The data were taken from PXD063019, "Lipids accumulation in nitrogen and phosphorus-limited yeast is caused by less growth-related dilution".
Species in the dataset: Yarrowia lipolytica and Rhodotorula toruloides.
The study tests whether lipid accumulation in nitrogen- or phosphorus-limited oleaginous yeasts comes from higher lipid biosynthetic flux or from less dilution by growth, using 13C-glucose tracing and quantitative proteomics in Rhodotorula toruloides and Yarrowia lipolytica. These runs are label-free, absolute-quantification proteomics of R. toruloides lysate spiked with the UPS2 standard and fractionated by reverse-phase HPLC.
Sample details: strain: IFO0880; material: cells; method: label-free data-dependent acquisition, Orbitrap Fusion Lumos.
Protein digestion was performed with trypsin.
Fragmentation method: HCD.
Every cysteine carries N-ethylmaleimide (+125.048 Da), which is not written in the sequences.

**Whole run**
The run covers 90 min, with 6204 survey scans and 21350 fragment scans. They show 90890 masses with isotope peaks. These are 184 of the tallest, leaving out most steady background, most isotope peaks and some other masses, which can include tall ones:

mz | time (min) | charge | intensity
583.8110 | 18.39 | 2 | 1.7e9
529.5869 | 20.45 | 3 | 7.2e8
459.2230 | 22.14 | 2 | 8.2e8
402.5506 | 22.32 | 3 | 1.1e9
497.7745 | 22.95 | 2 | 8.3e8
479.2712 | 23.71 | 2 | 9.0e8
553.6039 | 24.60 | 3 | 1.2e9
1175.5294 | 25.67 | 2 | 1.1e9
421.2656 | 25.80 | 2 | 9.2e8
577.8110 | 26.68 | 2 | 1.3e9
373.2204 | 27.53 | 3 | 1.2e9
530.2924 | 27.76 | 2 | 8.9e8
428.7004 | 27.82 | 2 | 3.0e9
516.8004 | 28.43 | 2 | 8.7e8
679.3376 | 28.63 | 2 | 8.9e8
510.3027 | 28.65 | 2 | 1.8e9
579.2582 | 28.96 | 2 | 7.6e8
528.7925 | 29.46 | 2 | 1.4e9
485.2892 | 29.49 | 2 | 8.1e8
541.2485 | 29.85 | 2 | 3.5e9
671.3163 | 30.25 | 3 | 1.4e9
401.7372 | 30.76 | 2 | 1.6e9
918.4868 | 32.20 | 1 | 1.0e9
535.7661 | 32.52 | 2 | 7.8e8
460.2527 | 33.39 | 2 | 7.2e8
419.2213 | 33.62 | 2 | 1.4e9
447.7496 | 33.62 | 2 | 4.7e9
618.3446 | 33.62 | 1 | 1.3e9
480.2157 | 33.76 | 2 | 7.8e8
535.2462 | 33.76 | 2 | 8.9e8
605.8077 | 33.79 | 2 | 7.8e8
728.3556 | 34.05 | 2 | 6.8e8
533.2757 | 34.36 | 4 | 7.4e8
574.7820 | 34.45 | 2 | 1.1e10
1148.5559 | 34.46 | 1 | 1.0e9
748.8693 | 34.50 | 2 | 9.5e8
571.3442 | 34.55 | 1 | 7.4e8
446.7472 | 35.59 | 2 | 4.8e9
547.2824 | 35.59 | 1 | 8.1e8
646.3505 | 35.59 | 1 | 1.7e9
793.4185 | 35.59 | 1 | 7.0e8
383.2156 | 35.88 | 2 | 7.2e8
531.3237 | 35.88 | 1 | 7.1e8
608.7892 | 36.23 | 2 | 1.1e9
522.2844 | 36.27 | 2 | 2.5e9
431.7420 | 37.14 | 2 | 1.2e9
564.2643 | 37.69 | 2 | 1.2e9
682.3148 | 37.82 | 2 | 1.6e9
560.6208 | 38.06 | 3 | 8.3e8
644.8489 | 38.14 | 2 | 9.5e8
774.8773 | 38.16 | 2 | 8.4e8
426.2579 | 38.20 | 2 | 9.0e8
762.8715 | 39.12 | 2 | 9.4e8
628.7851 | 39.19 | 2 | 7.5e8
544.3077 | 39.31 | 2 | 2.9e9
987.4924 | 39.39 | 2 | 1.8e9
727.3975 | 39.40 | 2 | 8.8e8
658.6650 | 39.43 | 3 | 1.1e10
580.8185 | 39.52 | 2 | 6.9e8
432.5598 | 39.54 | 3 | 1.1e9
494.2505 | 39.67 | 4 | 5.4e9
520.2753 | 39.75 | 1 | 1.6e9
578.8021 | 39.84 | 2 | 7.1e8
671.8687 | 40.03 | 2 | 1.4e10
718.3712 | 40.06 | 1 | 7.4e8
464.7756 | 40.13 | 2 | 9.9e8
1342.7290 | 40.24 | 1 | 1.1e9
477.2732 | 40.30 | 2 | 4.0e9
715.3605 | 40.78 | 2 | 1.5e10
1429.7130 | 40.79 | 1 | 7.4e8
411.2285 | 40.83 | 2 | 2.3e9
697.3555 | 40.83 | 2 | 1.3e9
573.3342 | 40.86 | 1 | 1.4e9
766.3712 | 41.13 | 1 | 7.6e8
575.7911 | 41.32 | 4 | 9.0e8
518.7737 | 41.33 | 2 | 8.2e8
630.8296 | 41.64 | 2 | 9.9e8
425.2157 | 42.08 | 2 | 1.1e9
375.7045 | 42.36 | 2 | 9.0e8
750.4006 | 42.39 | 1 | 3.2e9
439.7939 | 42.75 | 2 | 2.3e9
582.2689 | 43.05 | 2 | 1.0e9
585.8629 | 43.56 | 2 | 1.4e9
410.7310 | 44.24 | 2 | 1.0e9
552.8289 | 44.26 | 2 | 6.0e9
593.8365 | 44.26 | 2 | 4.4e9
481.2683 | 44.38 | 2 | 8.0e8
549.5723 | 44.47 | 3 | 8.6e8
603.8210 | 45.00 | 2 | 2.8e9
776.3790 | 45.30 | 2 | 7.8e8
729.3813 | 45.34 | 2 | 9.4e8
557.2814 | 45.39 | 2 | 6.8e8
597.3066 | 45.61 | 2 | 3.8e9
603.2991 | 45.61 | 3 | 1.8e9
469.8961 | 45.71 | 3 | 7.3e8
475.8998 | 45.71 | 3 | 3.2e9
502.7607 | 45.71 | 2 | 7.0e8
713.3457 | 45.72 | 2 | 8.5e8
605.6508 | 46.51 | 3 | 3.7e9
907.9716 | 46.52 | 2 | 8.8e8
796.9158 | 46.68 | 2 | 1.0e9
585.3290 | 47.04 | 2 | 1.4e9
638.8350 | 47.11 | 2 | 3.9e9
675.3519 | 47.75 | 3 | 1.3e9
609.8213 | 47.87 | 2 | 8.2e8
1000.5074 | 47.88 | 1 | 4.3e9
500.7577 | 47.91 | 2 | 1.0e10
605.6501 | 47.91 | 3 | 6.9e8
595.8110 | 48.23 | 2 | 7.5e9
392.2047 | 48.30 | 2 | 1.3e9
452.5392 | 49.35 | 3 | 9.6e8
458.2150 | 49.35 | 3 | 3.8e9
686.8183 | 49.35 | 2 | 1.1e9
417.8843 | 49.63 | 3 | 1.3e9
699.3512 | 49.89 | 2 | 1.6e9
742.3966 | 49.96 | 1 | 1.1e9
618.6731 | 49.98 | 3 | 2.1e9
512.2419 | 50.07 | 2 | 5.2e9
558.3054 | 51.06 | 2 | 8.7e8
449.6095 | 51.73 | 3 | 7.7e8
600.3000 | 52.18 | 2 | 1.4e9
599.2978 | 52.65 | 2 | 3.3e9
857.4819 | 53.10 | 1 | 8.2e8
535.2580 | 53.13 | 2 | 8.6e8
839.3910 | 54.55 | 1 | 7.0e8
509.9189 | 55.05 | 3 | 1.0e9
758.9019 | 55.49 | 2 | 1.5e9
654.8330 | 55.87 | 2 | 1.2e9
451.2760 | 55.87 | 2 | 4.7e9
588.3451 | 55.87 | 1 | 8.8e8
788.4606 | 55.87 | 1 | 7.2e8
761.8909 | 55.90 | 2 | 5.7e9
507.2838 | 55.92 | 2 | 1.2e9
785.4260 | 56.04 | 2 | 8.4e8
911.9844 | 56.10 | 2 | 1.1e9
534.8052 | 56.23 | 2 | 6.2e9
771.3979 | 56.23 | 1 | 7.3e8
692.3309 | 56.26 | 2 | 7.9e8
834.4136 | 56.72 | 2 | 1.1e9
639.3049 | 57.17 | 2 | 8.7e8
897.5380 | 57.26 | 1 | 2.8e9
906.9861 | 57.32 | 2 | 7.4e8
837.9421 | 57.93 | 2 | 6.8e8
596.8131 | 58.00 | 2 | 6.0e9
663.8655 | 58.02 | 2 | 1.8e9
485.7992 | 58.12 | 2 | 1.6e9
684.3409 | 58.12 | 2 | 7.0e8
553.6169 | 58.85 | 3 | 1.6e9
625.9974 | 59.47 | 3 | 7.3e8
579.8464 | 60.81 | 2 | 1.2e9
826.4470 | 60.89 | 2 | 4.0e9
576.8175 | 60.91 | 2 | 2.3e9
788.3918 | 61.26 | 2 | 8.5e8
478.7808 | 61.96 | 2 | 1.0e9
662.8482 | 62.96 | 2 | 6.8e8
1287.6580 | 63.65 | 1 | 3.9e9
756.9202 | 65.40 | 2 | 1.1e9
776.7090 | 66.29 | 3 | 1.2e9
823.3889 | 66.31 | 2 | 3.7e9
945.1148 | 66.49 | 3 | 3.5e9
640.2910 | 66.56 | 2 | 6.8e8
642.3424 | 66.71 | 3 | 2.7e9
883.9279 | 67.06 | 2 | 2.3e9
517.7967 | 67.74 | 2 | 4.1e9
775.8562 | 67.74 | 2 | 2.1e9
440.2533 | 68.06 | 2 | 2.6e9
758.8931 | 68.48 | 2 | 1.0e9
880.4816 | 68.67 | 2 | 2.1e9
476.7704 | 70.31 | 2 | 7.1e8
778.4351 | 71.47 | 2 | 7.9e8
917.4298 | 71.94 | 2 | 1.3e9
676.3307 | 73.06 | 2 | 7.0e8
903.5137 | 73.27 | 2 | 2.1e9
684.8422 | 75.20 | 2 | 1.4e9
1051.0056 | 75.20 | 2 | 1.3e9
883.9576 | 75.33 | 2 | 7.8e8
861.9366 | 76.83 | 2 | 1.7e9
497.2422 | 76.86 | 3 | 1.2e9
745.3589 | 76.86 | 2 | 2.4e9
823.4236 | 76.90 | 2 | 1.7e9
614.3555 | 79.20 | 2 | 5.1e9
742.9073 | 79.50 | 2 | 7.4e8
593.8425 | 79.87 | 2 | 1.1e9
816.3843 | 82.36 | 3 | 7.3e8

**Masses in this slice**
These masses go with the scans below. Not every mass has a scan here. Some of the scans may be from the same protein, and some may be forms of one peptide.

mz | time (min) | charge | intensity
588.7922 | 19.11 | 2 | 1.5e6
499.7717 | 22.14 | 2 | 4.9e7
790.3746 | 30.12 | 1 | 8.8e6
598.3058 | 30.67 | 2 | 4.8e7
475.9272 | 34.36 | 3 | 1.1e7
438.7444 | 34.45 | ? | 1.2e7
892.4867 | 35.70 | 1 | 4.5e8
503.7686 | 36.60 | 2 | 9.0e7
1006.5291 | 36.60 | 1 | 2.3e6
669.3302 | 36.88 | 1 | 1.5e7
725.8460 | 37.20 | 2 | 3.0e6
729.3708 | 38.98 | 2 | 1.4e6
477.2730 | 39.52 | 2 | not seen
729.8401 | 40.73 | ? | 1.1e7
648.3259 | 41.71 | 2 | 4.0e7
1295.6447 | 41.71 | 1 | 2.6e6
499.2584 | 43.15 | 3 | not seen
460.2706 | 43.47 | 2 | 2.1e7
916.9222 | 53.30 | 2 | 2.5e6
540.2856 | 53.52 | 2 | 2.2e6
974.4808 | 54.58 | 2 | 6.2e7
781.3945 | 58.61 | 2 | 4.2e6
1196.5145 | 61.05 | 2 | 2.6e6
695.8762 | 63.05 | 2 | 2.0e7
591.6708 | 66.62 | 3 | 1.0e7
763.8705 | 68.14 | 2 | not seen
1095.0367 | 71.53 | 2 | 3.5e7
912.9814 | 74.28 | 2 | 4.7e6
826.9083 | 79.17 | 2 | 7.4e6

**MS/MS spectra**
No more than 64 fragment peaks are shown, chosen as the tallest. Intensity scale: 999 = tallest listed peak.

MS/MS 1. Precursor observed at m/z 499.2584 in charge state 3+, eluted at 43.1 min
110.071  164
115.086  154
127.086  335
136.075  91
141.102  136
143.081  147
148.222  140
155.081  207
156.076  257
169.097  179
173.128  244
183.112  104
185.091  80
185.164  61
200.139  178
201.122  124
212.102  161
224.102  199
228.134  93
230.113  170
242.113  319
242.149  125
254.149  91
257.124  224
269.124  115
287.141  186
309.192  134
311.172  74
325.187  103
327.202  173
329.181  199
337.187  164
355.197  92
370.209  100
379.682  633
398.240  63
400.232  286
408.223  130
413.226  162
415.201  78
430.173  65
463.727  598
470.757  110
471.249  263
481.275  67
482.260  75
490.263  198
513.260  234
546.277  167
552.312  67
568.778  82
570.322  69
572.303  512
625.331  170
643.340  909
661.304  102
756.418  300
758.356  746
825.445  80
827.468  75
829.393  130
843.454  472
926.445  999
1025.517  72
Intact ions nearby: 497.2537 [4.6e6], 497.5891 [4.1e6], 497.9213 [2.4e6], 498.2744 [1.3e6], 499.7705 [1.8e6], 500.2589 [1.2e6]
Proposed sequence: AASLQVPAPDYHAR
Chance of being right: 0.99
Explained peaks:
110.071,Imm-H
115.086,a2
136.075,Imm-Y
141.102,int(PA-CO)
143.081,b2
169.097,int(PA)
173.128,int(SL-CO)
183.112,int(SL-H2O)
200.139,int(QV-CO)
201.122,int(SL)
212.102,b3-H2O
228.134,int(QV)
230.113,b3
242.149,int(LQ)
311.172,int(SLQ-H2O)
325.187,b4-H2O
329.181,int(SLQ)
379.682,y6^2
415.201,y7^2
463.727,y8^2
513.260,y9^2
546.277,y4
552.312,b6-H2O
568.778,y10-NH3^2
570.322,b6
661.304,y5
758.356,y6
829.393,y7
926.445,y8
1025.517,y9

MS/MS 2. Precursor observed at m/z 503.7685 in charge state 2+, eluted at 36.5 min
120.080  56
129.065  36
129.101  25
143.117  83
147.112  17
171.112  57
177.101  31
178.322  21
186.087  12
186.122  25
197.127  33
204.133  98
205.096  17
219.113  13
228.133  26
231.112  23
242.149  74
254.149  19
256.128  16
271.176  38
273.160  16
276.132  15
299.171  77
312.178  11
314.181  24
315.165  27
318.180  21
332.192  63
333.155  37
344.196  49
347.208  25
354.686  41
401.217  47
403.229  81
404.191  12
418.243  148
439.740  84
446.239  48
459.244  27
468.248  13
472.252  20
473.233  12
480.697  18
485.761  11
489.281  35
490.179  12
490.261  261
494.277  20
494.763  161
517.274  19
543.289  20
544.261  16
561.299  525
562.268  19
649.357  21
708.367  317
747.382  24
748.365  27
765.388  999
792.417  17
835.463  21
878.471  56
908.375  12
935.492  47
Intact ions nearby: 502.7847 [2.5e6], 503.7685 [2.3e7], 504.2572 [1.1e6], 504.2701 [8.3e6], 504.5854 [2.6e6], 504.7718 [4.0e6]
Proposed sequence: AGLGFASAQGK
Chance of being right: 0.99
Explained peaks:
120.080,Imm-F
129.065,b2
129.101,y1-H2O
143.117,int(GL-CO)
147.112,y1
171.112,int(GL)
177.101,int(GF-CO)
186.087,int(QG)
186.122,y2-H2O
204.133,y2
205.096,int(GF)
219.113,int(FA)
228.133,int(GLG)
242.149,b3
271.176,a4
276.132,int(GFA)
299.171,b4
314.181,y3-H2O
315.165,y3-NH3
318.180,int(LGF)
332.192,y3
354.686,y7^2
403.229,y4
418.243,a5
439.740,y9^2
446.239,b5
459.244,y10-H2O^2
468.248,y10^2
472.252,y5-H2O
473.233,y5-NH3
489.281,a6
490.261,y5
494.763,prec-H2O^2
517.274,b6
543.289,y6-H2O
561.299,y6
708.367,y7
747.382,y8-H2O
748.365,y8-NH3
765.388,y8
878.471,y9
935.492,y10

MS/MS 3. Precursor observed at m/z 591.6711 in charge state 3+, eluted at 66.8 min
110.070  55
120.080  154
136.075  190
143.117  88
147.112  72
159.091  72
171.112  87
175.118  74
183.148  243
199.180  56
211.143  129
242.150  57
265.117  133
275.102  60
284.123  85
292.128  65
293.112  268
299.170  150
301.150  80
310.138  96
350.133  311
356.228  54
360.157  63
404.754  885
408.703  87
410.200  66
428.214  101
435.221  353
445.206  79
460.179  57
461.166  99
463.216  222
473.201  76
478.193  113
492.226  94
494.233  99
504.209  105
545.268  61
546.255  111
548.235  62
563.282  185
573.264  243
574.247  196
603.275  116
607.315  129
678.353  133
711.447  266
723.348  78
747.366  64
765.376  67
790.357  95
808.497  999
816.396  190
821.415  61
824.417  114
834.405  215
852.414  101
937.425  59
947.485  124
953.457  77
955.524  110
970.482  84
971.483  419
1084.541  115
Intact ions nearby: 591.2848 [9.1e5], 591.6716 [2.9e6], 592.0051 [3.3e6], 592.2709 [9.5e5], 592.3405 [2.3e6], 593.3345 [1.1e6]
Proposed sequence: EHQVLASSLPPNILVR
Chance of being right: 0.99
Explained peaks:
110.070,Imm-H
175.118,y1
356.228,y6^2
404.754,y7^2
494.233,b4
607.315,b5
678.353,b6
711.447,y6
808.497,y7
824.417,a8
834.405,b8-H2O
852.414,b8
947.485,b9-H2O

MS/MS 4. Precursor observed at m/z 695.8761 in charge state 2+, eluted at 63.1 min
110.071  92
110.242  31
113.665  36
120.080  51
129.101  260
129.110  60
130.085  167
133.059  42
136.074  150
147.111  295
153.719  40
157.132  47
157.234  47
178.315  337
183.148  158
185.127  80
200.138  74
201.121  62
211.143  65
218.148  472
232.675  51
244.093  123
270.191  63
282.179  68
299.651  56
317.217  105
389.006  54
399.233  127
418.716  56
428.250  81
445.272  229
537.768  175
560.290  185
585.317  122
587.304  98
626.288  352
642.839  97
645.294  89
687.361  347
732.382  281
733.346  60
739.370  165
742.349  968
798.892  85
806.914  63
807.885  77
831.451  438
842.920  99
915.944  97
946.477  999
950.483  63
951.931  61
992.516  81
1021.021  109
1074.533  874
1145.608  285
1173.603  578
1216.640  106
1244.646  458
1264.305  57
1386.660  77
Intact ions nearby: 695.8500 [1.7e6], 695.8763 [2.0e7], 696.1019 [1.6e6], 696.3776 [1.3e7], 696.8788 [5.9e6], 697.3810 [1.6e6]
Proposed sequence: RLEWFVDQVAK
Chance of being right: 0.99
Explained peaks:
120.080,Imm-F
129.101,y1-H2O
130.085,y1-NH3
147.111,y1
200.138,y2-H2O
201.121,y2-NH3
218.148,y2
244.093,int(DQ)
270.191,b2
317.217,y3
399.233,b3
428.250,y4-NH3
445.272,y4
537.768,b8^2
585.317,b4
587.304,b9^2
687.361,prec-NH3^2
732.382,b5
831.451,b6
946.477,b7
992.516,y8
1074.533,b8
1145.608,a9
1173.603,b9
1216.640,y10-H2O
1244.646,b10

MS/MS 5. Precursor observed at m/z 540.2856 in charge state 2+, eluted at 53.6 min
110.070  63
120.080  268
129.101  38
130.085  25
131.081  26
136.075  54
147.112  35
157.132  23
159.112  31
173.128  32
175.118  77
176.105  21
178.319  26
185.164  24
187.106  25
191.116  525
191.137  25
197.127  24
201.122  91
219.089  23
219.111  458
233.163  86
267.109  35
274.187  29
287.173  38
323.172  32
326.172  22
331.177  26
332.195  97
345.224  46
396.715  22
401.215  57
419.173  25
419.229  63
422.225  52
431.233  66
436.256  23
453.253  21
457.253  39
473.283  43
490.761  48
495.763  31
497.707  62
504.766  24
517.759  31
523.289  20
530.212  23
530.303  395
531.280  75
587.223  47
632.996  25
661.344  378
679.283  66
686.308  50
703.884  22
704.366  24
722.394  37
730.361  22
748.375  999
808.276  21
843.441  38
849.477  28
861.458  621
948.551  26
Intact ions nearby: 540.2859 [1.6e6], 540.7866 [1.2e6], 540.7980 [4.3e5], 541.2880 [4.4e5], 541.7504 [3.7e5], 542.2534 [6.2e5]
Proposed sequence: AFLSMGQAVR
Chance of being right: 0.99
Explained peaks:
120.080,Imm-F
173.128,int(LS-CO)
175.118,y1
191.116,a2
201.122,int(LS)
219.111,b2
274.187,y2
331.177,y6^2
332.195,b3
345.224,y3
401.215,b4-H2O
419.229,b4
422.225,y8-H2O^2
431.233,y8^2
473.283,y4
495.763,y9-H2O^2
504.766,y9^2
530.303,y5
531.280,prec-H2O^2
661.344,y6
730.361,y7-H2O
748.375,y7
843.441,y8-H2O
861.458,y8

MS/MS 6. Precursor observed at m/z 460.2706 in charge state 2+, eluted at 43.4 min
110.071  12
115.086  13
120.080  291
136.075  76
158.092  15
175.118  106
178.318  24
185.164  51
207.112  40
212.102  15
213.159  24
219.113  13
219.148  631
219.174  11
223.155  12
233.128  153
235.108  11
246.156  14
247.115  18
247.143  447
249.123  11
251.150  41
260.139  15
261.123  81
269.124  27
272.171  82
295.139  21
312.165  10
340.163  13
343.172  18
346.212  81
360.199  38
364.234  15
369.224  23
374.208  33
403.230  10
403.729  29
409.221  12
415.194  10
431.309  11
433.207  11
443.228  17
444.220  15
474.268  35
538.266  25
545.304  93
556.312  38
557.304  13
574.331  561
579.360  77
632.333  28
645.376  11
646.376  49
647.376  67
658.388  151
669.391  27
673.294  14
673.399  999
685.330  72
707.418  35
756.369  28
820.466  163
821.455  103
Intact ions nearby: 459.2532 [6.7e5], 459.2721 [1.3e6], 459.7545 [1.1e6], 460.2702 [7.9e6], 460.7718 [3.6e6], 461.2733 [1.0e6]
Proposed sequence: VFVITNAR
Chance of being right: 0.90
Explained peaks:
120.080,Imm-F
158.092,y1-NH3
175.118,y1
185.164,int(VI-CO)
213.159,int(VI)
219.148,a2
246.156,y2
247.143,b2
343.172,y3-NH3
346.212,b3
360.199,y3
444.220,y4-NH3
557.304,y5-NH3
574.331,y5
673.399,y6
820.466,y7

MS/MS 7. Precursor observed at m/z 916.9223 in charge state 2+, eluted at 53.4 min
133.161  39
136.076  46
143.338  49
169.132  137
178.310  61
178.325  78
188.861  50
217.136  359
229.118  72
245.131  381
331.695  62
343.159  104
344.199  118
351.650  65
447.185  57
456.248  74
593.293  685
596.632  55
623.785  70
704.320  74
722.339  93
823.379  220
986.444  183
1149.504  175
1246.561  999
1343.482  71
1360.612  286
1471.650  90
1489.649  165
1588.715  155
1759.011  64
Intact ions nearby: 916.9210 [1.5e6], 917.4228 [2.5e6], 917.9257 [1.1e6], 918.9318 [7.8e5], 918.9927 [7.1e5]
Proposed sequence: IMVENPYYTEPGYEK
Chance of being right: 0.99
Explained peaks:
136.076,Imm-Y
217.136,a2
229.118,int(VE)
245.131,b2
343.159,int(VEN)
344.199,b3
447.185,int(EPGY)
593.293,y5
623.785,y10^2
704.320,y6-H2O
722.339,y6
823.379,y7
986.444,y8
1149.504,y9
1246.561,y10
1360.612,y11
1471.650,y12-H2O
1489.649,y12
1588.715,y13

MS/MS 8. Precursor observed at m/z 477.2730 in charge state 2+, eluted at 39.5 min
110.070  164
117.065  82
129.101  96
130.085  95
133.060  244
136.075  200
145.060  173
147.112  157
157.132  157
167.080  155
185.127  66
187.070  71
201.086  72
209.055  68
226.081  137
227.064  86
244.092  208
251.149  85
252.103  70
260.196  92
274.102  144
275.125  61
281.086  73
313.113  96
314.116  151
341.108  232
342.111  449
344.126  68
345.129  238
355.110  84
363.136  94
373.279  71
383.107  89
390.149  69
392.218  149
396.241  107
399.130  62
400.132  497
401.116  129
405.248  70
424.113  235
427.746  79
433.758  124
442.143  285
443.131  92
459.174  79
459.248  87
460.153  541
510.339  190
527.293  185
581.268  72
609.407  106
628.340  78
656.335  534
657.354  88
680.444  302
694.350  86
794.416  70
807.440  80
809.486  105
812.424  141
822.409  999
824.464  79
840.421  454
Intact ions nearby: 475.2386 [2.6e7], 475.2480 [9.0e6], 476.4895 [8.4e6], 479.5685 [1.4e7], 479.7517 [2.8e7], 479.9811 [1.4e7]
Proposed sequence: not identified

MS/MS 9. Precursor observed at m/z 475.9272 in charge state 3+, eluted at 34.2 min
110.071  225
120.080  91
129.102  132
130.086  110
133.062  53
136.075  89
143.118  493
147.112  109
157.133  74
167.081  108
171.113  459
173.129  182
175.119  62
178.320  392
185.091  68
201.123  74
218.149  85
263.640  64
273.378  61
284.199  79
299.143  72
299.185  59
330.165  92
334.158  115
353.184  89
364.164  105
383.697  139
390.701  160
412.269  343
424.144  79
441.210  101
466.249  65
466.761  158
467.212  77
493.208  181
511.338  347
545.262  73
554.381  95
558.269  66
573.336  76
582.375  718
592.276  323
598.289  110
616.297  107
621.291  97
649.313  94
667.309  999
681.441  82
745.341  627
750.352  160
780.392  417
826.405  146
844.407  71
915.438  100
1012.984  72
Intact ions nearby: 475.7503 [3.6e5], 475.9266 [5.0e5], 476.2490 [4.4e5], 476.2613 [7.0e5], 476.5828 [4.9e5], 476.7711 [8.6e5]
Proposed sequence: unidentified

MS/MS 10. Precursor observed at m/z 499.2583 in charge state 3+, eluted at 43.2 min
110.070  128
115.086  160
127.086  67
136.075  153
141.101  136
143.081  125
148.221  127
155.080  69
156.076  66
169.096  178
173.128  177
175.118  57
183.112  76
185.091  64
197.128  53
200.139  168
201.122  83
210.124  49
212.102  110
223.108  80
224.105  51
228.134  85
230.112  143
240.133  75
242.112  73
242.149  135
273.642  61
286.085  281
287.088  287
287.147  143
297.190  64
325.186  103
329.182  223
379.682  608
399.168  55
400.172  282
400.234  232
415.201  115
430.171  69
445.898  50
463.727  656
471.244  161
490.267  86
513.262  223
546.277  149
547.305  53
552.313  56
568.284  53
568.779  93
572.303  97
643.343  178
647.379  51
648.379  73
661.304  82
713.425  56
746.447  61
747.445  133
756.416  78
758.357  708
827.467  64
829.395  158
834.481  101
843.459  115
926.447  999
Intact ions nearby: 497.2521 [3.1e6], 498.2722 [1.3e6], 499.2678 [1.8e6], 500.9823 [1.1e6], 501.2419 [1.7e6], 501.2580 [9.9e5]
The same precursor as scan 1 and at about the same time. Recurring here: that scan's y5, y6, y6^2, y7, y7^2, y8, y8^2 and y9^2.
Proposed sequence: AASLQVPAPDYHAR
Chance of being right: 0.99
Explained peaks:
110.070,Imm-H
115.086,a2
136.075,Imm-Y
141.101,int(PA-CO)
143.081,b2
169.096,int(PA)
173.128,int(SL-CO)
175.118,y1
183.112,int(SL-H2O)
197.128,int(VP)
200.139,int(QV-CO)
201.122,int(SL)
212.102,b3-H2O
228.134,int(QV)
230.112,b3
242.149,int(LQ)
273.642,y4^2
325.186,b4-H2O
329.182,int(SLQ)
379.682,y6^2
415.201,y7^2
463.727,y8^2
513.262,y9^2
546.277,y4
552.313,b6-H2O
568.284,y10-H2O^2
568.779,y10-NH3^2
661.304,y5
758.357,y6
829.395,y7
926.447,y8

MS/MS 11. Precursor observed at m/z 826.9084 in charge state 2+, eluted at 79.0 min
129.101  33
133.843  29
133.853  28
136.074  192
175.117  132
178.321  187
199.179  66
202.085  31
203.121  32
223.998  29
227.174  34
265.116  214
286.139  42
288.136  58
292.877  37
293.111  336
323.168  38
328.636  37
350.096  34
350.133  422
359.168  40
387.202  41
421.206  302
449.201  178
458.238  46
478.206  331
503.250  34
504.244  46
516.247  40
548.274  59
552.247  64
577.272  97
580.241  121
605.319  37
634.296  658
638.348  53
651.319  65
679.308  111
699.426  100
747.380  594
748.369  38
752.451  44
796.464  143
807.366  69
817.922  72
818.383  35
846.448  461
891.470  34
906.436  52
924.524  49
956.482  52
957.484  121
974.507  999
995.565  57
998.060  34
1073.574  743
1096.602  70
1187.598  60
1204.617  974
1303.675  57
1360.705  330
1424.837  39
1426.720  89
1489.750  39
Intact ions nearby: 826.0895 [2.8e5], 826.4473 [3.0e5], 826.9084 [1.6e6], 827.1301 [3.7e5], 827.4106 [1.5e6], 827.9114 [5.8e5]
Proposed sequence: YEGVMVQVLGVGMDR
Chance of being right: 0.99
Explained peaks:
136.074,Imm-Y
175.117,y1
265.116,a2
286.139,int(EGV)
288.136,int(GVM)
293.111,b2
350.133,b3
387.202,int(GVMV)
421.206,a4
449.201,b4
478.206,y4
552.247,a5
577.272,y5
580.241,b5
634.296,y6
651.319,a6
679.308,b6
747.380,y7
807.366,b7
846.448,y8
906.436,b8
957.484,y9-NH3
974.507,y9
1073.574,y10
1187.598,y11-NH3
1204.617,y11
1303.675,y12
1360.705,y13
1489.750,y14

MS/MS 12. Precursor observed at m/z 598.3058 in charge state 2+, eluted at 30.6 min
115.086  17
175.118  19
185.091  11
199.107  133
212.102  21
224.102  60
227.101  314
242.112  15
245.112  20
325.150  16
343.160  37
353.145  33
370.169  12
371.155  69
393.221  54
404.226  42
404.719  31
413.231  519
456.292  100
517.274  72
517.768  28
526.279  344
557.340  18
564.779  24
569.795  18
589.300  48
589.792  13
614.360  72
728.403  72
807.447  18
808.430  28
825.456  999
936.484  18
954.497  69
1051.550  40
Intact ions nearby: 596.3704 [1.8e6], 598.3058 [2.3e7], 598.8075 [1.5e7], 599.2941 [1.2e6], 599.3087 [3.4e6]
Proposed sequence: GSPEPNGTPALR
Chance of being right: 0.99
Explained peaks:
175.118,y1
185.091,int(SP)
199.107,int(TP)
212.102,int(PN)
224.102,b3-H2O
227.101,int(PE)
242.112,b3
343.160,a4
353.145,b4-H2O
370.169,int(PNGT)
371.155,b4
404.226,y8-H2O^2
404.719,y8-NH3^2
413.231,y8^2
456.292,y4
517.274,y10-H2O^2
517.768,y10-NH3^2
526.279,y10^2
557.340,y5
569.795,y11^2
589.300,prec-H2O^2
589.792,prec-NH3^2
614.360,y6
728.403,y7
807.447,y8-H2O
808.430,y8-NH3
825.456,y8
936.484,y9-H2O
954.497,y9
1051.550,y10

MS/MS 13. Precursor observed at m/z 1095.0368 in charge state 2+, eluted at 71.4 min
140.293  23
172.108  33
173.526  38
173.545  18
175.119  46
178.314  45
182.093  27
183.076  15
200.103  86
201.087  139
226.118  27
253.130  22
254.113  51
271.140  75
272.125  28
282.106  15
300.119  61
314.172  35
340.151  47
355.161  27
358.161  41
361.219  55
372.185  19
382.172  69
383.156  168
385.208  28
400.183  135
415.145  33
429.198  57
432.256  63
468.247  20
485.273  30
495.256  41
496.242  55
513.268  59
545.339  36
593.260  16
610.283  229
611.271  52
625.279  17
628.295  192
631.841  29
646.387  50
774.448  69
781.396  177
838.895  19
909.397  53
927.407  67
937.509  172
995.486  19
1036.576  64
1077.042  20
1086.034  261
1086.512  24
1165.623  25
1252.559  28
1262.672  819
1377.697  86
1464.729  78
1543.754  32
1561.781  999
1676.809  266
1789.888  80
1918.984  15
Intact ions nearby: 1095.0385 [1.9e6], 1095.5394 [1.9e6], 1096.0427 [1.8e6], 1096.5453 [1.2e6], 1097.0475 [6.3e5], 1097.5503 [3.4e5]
Proposed sequence: QAAELDPSDPEVYQTLASVR
Chance of being right: 0.99
Explained peaks:
172.108,a2
175.119,y1
182.093,b2-H2O
183.076,b2-NH3
200.103,b2
201.087,int(AE)
253.130,b3-H2O
254.113,b3-NH3
271.140,b3
272.125,int(AAE)
282.106,int(DPS-H2O)
300.119,int(DPS)
314.172,int(AEL)
340.151,int(ELD-H2O)
358.161,int(ELD)
361.219,y3
372.185,a4
382.172,b4-H2O
383.156,b4-NH3
385.208,int(AAEL)
400.183,b4
415.145,int(DPSD)
429.198,int(AELD)
432.256,y4
485.273,a5
495.256,b5-H2O
496.242,b5-NH3
513.268,b5
545.339,y5
610.283,b6-H2O
611.271,b6-NH3
625.279,int(PSDPEV)
628.295,b6
631.841,y11^2
646.387,y6
774.448,y7
781.396,y14^2
909.397,b9-H2O
927.407,b9
937.509,y8
995.486,y18^2
1036.576,y9
1086.034,prec-H2O^2
1165.623,y10
1252.559,b12
1262.672,y11
1377.697,y12
1464.729,y13
1561.781,y14
1676.809,y15
1789.888,y16

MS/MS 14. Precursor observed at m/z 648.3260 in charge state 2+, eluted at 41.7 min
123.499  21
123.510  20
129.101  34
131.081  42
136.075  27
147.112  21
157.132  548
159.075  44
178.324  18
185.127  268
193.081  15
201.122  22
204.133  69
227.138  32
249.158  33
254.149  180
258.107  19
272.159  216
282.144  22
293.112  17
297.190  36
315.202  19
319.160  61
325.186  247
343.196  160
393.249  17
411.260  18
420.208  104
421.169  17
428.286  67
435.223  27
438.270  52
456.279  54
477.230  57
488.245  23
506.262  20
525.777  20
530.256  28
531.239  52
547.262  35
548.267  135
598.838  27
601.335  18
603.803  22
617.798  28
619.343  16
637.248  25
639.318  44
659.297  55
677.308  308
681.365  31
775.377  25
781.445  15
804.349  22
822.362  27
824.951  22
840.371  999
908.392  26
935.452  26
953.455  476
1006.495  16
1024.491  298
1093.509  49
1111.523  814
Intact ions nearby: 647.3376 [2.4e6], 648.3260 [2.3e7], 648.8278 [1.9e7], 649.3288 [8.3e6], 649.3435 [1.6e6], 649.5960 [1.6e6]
Proposed sequence: ALSALYEQTDGK
Chance of being right: 0.99
Explained peaks:
129.101,y1-H2O
131.081,int(SA-CO)
136.075,Imm-Y
147.112,y1
157.132,a2
159.075,int(SA)
185.127,b2
201.122,int(LS)
204.133,y2
254.149,b3-H2O
258.107,int(EQ)
272.159,b3
293.112,int(YE)
315.202,a4
319.160,y3
325.186,b4-H2O
343.196,b4
420.208,y4
421.169,int(YEQ)
428.286,a5
435.223,int(SALY)
438.270,b5-H2O
456.279,b5
477.230,y8^2
530.256,y5-H2O
531.239,y5-NH3
547.262,y10-H2O^2
548.267,y5
601.335,b6-H2O
603.803,y11-H2O^2
619.343,b6
639.318,prec-H2O^2
659.297,y6-H2O
677.308,y6
822.362,y7-H2O
840.371,y7
935.452,y8-H2O
953.455,y8
1024.491,y9
1093.509,y10-H2O
1111.523,y10

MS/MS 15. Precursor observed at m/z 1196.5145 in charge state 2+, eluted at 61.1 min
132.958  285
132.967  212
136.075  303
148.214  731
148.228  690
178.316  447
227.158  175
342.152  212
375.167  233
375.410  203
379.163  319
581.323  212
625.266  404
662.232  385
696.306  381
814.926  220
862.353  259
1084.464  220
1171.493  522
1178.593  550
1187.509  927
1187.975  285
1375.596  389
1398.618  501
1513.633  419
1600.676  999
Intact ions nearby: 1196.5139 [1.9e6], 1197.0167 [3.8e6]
Proposed sequence: QSYANDISN[Deamidated]GGLSSSDVASYCK
Chance of being right: 0.90
Explained peaks:
136.075,Imm-Y
375.167,y2
379.163,b3
625.266,y4
662.232,b6-NH3
696.306,y5
862.353,b8-NH3
1084.464,y9
1171.493,y10
1187.509,prec-H2O^2
1398.618,y13
1513.633,y14
1600.676,y15

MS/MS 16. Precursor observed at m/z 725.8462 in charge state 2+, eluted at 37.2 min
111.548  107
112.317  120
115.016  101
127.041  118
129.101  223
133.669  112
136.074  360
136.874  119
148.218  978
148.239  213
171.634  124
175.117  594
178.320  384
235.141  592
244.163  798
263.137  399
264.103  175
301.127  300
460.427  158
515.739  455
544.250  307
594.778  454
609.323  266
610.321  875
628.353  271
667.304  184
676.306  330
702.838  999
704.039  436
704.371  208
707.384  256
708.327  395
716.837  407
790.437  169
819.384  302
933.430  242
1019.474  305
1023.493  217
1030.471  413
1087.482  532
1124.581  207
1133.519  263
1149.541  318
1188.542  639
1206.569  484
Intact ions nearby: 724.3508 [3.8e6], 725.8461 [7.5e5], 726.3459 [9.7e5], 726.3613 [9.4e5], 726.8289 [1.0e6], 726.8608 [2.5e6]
Proposed sequence: VYTGPNGEELM[Oxidation]PK
Chance of being right: 0.98
Explained peaks:
129.101,y1-H2O
136.074,Imm-Y
235.141,a2
244.163,y2
263.137,b2
515.739,y9^2
544.250,y10^2
594.778,y11^2
667.304,y12-H2O^2
676.306,y12^2
716.837,prec-H2O^2
819.384,y7
933.430,y8
1023.493,y10-CH4SO
1030.471,y9
1087.482,y10
1188.542,y11

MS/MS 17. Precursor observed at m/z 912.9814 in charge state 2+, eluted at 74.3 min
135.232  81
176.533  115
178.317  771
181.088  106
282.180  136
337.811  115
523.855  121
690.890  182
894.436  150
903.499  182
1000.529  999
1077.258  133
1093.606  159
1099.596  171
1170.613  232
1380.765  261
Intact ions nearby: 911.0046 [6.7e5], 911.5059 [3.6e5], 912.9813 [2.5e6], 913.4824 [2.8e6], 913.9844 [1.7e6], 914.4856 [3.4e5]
Proposed sequence: IDESPLAVPSQALLDEK
Chance of being right: 0.90
Explained peaks:
282.180,int(PLA)
690.890,y13^2
1000.529,y9
1099.596,y10
1170.613,y11
1380.765,y13

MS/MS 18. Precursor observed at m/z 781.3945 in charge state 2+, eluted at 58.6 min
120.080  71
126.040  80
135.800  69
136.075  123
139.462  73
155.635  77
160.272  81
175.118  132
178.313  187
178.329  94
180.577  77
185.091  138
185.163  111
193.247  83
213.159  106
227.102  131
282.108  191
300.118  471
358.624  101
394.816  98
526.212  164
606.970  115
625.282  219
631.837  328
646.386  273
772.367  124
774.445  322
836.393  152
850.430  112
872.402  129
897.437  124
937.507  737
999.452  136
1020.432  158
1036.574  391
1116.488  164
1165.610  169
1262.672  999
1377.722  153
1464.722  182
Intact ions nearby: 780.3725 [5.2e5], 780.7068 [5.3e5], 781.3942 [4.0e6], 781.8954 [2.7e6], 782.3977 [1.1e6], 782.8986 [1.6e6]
Against scan 13, the neutral mass is about 627.28 Da lighter. Shared peaks include scan 13's y6, y7, y8, y9, y10, y11, y11^2 and y13. Moved by the same mass: scan 13's b9 to 300.118 (b3 here), b12 to 625.282 (b6 here).
Proposed sequence: PSDPEVYQTLASVR
Chance of being right: 0.99
Explained peaks:
136.075,Imm-Y
175.118,y1
185.091,b2
227.102,int(PE)
282.108,b3-H2O
300.118,b3
526.212,b5
625.282,b6
631.837,y11^2
646.386,y6
774.445,y7
937.507,y8
1036.574,y9
1165.610,y10
1262.672,y11
1464.722,y13

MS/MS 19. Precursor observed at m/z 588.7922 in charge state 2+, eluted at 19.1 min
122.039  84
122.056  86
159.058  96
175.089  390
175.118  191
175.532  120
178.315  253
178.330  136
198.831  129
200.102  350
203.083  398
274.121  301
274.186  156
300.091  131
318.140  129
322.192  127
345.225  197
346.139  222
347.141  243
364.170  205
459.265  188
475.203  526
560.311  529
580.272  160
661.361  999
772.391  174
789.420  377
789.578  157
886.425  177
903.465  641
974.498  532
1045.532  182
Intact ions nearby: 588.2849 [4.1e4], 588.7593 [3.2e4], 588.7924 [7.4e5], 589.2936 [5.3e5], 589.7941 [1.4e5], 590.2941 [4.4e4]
Proposed sequence: MAANQTTNAVR
Chance of being right: 0.99
Explained peaks:
175.089,a2
175.118,y1
203.083,b2
274.121,b3
274.186,y2
345.225,y3
459.265,y4
560.311,y5
580.272,prec-NH3^2
661.361,y6
772.391,y7-NH3
789.420,y7
886.425,y8-NH3
903.465,y8
974.498,y9
1045.532,y10

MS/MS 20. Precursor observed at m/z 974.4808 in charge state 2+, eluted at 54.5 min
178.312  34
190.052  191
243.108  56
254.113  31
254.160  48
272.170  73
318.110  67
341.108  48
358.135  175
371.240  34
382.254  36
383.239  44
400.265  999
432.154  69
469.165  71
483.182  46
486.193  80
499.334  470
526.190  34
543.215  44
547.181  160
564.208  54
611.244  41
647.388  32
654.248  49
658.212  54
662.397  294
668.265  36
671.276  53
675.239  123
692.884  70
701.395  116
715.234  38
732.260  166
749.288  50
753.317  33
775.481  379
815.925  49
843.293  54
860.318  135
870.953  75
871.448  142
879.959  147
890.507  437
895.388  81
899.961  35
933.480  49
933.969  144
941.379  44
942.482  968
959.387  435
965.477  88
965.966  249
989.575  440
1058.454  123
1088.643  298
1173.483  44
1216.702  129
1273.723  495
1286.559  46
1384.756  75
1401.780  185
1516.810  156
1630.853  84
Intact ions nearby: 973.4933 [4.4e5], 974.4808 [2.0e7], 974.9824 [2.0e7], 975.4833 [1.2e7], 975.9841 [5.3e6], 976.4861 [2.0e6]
Proposed sequence: [Acetyl]-M[Oxidation]QNDQGQVVDLYVPRK
Chance of being right: 0.99
Explained peaks:
190.052,b1
243.108,int(QN)
254.113,b2-CH4SO
254.160,int(PR)
318.110,b2
358.135,int(QND)
382.254,y3-H2O
383.239,y3-NH3
400.265,y3
432.154,b3
483.182,b4-CH4SO
486.193,int(QNDQ)
499.334,y4
547.181,b4
611.244,b5-CH4SO
658.212,b5-NH3
662.397,y5
668.265,b6-CH4SO
675.239,b5
692.884,y12-NH3^2
701.395,y12^2
715.234,b6-NH3
732.260,b6
775.481,y6
815.925,y14^2
843.293,b7-NH3
860.318,b7
870.953,y15-H2O^2
871.448,y15-NH3^2
879.959,y15^2
890.507,y7
895.388,b8-CH4SO
941.379,b8-H2O
942.482,prec-CH4SO^2
959.387,b8
965.477,prec-H2O^2
965.966,prec-NH3^2
989.575,y8
1058.454,b9
1088.643,y9
1173.483,b10
1216.702,y10
1273.723,y11
1286.559,b11
1384.756,y12-NH3
1401.780,y12
1516.810,y13
1630.853,y14

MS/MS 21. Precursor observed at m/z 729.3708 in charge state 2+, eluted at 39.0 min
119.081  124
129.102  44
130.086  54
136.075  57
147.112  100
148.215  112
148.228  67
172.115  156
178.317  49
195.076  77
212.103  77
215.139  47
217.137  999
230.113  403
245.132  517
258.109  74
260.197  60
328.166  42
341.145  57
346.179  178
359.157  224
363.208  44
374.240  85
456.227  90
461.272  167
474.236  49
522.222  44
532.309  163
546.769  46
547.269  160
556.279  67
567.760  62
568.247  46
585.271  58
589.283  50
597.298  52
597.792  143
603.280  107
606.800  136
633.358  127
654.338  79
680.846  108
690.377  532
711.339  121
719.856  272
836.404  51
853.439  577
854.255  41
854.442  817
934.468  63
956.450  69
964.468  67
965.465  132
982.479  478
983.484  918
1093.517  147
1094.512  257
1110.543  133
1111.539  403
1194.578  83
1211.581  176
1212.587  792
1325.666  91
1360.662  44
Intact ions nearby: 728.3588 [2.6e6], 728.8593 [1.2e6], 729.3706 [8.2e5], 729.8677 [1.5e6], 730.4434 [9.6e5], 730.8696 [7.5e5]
Proposed sequence: unassigned

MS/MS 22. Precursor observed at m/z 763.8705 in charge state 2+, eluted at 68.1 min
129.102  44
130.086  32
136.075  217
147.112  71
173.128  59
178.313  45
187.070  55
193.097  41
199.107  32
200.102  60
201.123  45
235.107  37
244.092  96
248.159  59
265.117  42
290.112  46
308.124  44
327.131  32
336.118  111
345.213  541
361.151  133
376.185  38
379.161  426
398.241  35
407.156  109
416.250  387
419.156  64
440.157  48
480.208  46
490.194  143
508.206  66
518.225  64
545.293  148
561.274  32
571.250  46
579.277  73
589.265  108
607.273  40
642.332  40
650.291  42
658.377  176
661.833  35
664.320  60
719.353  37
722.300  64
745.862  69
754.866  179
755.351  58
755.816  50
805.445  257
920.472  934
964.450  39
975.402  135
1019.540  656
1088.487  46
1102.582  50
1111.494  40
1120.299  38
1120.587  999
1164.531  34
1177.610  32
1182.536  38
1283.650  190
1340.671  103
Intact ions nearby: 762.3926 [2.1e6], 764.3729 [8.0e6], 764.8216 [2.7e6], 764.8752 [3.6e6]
Proposed sequence: AN[Deamidated]GYTVDFLEAPTK
Chance of being right: 0.98
Explained peaks:
129.102,y1-H2O
130.086,y1-NH3
136.075,Imm-Y
147.112,y1
173.128,int(TV-CO)
187.070,b2
199.107,int(PT)
201.123,int(TV)
244.092,b3
248.159,y2
265.117,int(YT)
336.118,int(N[Deamidated]GY)
345.213,y3
376.185,int(DFL)
379.161,a4
398.241,y4-H2O
407.156,b4
416.250,y4
480.208,a5
490.194,b5-H2O
508.206,b5
545.293,y5
579.277,a6
589.265,b6-H2O
607.273,b6
642.332,y11^2
658.377,y6
661.833,y12-H2O^2
719.353,y13-H2O^2
722.300,b7
754.866,prec-H2O^2
805.445,y7
920.472,y8
964.450,b9-H2O
1019.540,y9
1102.582,y10-H2O
1111.494,b10
1120.587,y10
1164.531,b11-H2O
1182.536,b11
1283.650,y11
1340.671,y12

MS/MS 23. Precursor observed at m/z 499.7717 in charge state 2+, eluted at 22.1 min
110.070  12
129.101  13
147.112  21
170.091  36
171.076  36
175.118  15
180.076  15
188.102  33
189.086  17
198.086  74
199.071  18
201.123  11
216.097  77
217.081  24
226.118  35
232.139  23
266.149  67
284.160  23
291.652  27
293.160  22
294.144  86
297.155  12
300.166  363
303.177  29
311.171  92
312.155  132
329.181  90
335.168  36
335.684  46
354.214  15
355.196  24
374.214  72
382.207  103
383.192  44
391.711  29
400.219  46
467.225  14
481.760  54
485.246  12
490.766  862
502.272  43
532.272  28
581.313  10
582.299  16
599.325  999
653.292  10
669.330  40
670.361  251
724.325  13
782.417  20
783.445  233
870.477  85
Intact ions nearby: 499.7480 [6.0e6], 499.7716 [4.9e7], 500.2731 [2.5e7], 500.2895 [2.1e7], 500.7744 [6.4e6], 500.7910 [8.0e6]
Proposed sequence: QSLAPQAAGR
Chance of being right: 0.99
Explained peaks:
175.118,y1
188.102,a2
198.086,b2-H2O
199.071,b2-NH3
201.123,int(SL)
216.097,b2
226.118,int(PQ)
232.139,y2
291.652,y6-NH3^2
297.155,int(APQ)
300.166,y6^2
303.177,y3
311.171,b3-H2O
312.155,b3-NH3
329.181,b3
335.684,y7^2
374.214,y4
382.207,b4-H2O
383.192,b4-NH3
400.219,b4
485.246,y5-NH3
490.766,prec-H2O^2
502.272,y5
582.299,y6-NH3
599.325,y6
670.361,y7
783.445,y8
870.477,y9

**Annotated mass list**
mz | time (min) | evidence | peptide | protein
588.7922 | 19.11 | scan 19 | MAANQTTNAVR | Kinetochore protein NDC80 (A0A0K3CC27)
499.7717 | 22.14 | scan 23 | QSLAPQAAGR | Kinetochore protein NDC80 (A0A0K3CC27)
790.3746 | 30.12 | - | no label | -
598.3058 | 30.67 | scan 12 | GSPEPNGTPALR | AAA+ ATPase domain-containing protein (A0A2S9ZWJ3)
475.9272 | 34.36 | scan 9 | no label | -
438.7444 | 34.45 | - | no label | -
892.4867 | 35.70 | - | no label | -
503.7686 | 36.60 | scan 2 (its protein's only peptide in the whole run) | AGLGFASAQGK | RHTO0S22e00540g1_1 (A0A061BG63) (rests on one peptide)
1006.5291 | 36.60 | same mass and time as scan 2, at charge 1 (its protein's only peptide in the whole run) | AGLGFASAQGK | RHTO0S22e00540g1_1 (A0A061BG63) (rests on one peptide)
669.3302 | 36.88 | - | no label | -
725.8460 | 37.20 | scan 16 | VYTGPNGEELM[Oxidation]PK | methylisocitrate lyase (A0A0K3CIB4)
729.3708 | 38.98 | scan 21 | no label | -
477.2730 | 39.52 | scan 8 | no label | -
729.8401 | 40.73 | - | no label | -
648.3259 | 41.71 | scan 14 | ALSALYEQTDGK | Dihydroorotate dehydrogenase (quinone), mitochondrial (A0A0K3C4I5)
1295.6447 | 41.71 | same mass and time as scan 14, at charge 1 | ALSALYEQTDGK | Dihydroorotate dehydrogenase (quinone), mitochondrial (A0A0K3C4I5)
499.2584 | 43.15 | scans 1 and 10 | AASLQVPAPDYHAR | Kinetochore protein NDC80 (A0A0K3CC27)
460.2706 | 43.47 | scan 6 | VFVITNAR | methylisocitrate lyase (A0A0K3CIB4)
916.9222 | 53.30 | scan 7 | IMVENPYYTEPGYEK | methylisocitrate lyase (A0A0K3CIB4)
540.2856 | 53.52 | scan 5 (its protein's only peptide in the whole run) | AFLSMGQAVR | RHTO0S27e00562g1_1 (A0A061BNC0) (rests on one peptide)
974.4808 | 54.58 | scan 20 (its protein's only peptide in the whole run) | [Acetyl]-M[Oxidation]QNDQGQVVDLYVPRK | 40S ribosomal protein S21 (A0A061ASF9) (rests on one peptide)
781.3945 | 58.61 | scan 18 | PSDPEVYQTLASVR | TPR domain containing protein (A0A2T0AFT7)
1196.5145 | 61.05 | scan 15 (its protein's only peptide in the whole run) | QSYANDISN[Deamidated]GGLSSSDVASYCK | Uncharacterized protein (A0A2T0A4U0) (rests on one peptide)
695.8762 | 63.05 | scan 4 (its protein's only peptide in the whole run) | RLEWFVDQVAK | SPX domain-domain containing protein (A0A0K3CIK8) (rests on one peptide)
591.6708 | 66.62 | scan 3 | EHQVLASSLPPNILVR | methylisocitrate lyase (A0A0K3CIB4)
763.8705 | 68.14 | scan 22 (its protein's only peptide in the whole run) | AN[Deamidated]GYTVDFLEAPTK | DASH complex subunit DAM1 (A0A0K3CJ61) (rests on one peptide)
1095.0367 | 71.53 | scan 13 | QAAELDPSDPEVYQTLASVR | TPR domain containing protein (A0A2T0AFT7)
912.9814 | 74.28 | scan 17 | IDESPLAVPSQALLDEK | Dihydroorotate dehydrogenase (quinone), mitochondrial (A0A0K3C4I5)
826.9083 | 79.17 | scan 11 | YEGVMVQVLGVGMDR | AAA+ ATPase domain-containing protein (A0A2S9ZWJ3)

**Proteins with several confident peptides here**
- Scans 1, 10, 19 and 23: 3 peptides of Kinetochore protein NDC80 (FGENESH: predicted gene_3.484, A0A0K3CC27). These scans cover residues 34-43, 313-326 and 686-696 of its 739 residues.
- Scans 3, 6, 7 and 16: 4 peptides of methylisocitrate lyase (FGENESH: predicted gene_5.362, A0A0K3CIB4). These scans cover residues 14-26, 299-306, 674-689 and 788-802 of its 1481 residues.
- Scans 11 and 12: 2 peptides of AAA+ ATPase domain-containing protein (AAT19DRAFT_11767, A0A2S9ZWJ3). These scans cover residues 407-421 and 785-796 of its 881 residues.
- Scans 13 and 18: 2 peptides of TPR domain containing protein (AAT19DRAFT_12281, A0A2T0AFT7). These scans cover residues 236-255 of its 439 residues.
- Scans 14 and 17: 2 peptides of Dihydroorotate dehydrogenase (quinone), mitochondrial (FGENESH: predicted gene_1.395, A0A0K3C4I5). These scans cover residues 450-461 and 655-671 of its 709 residues.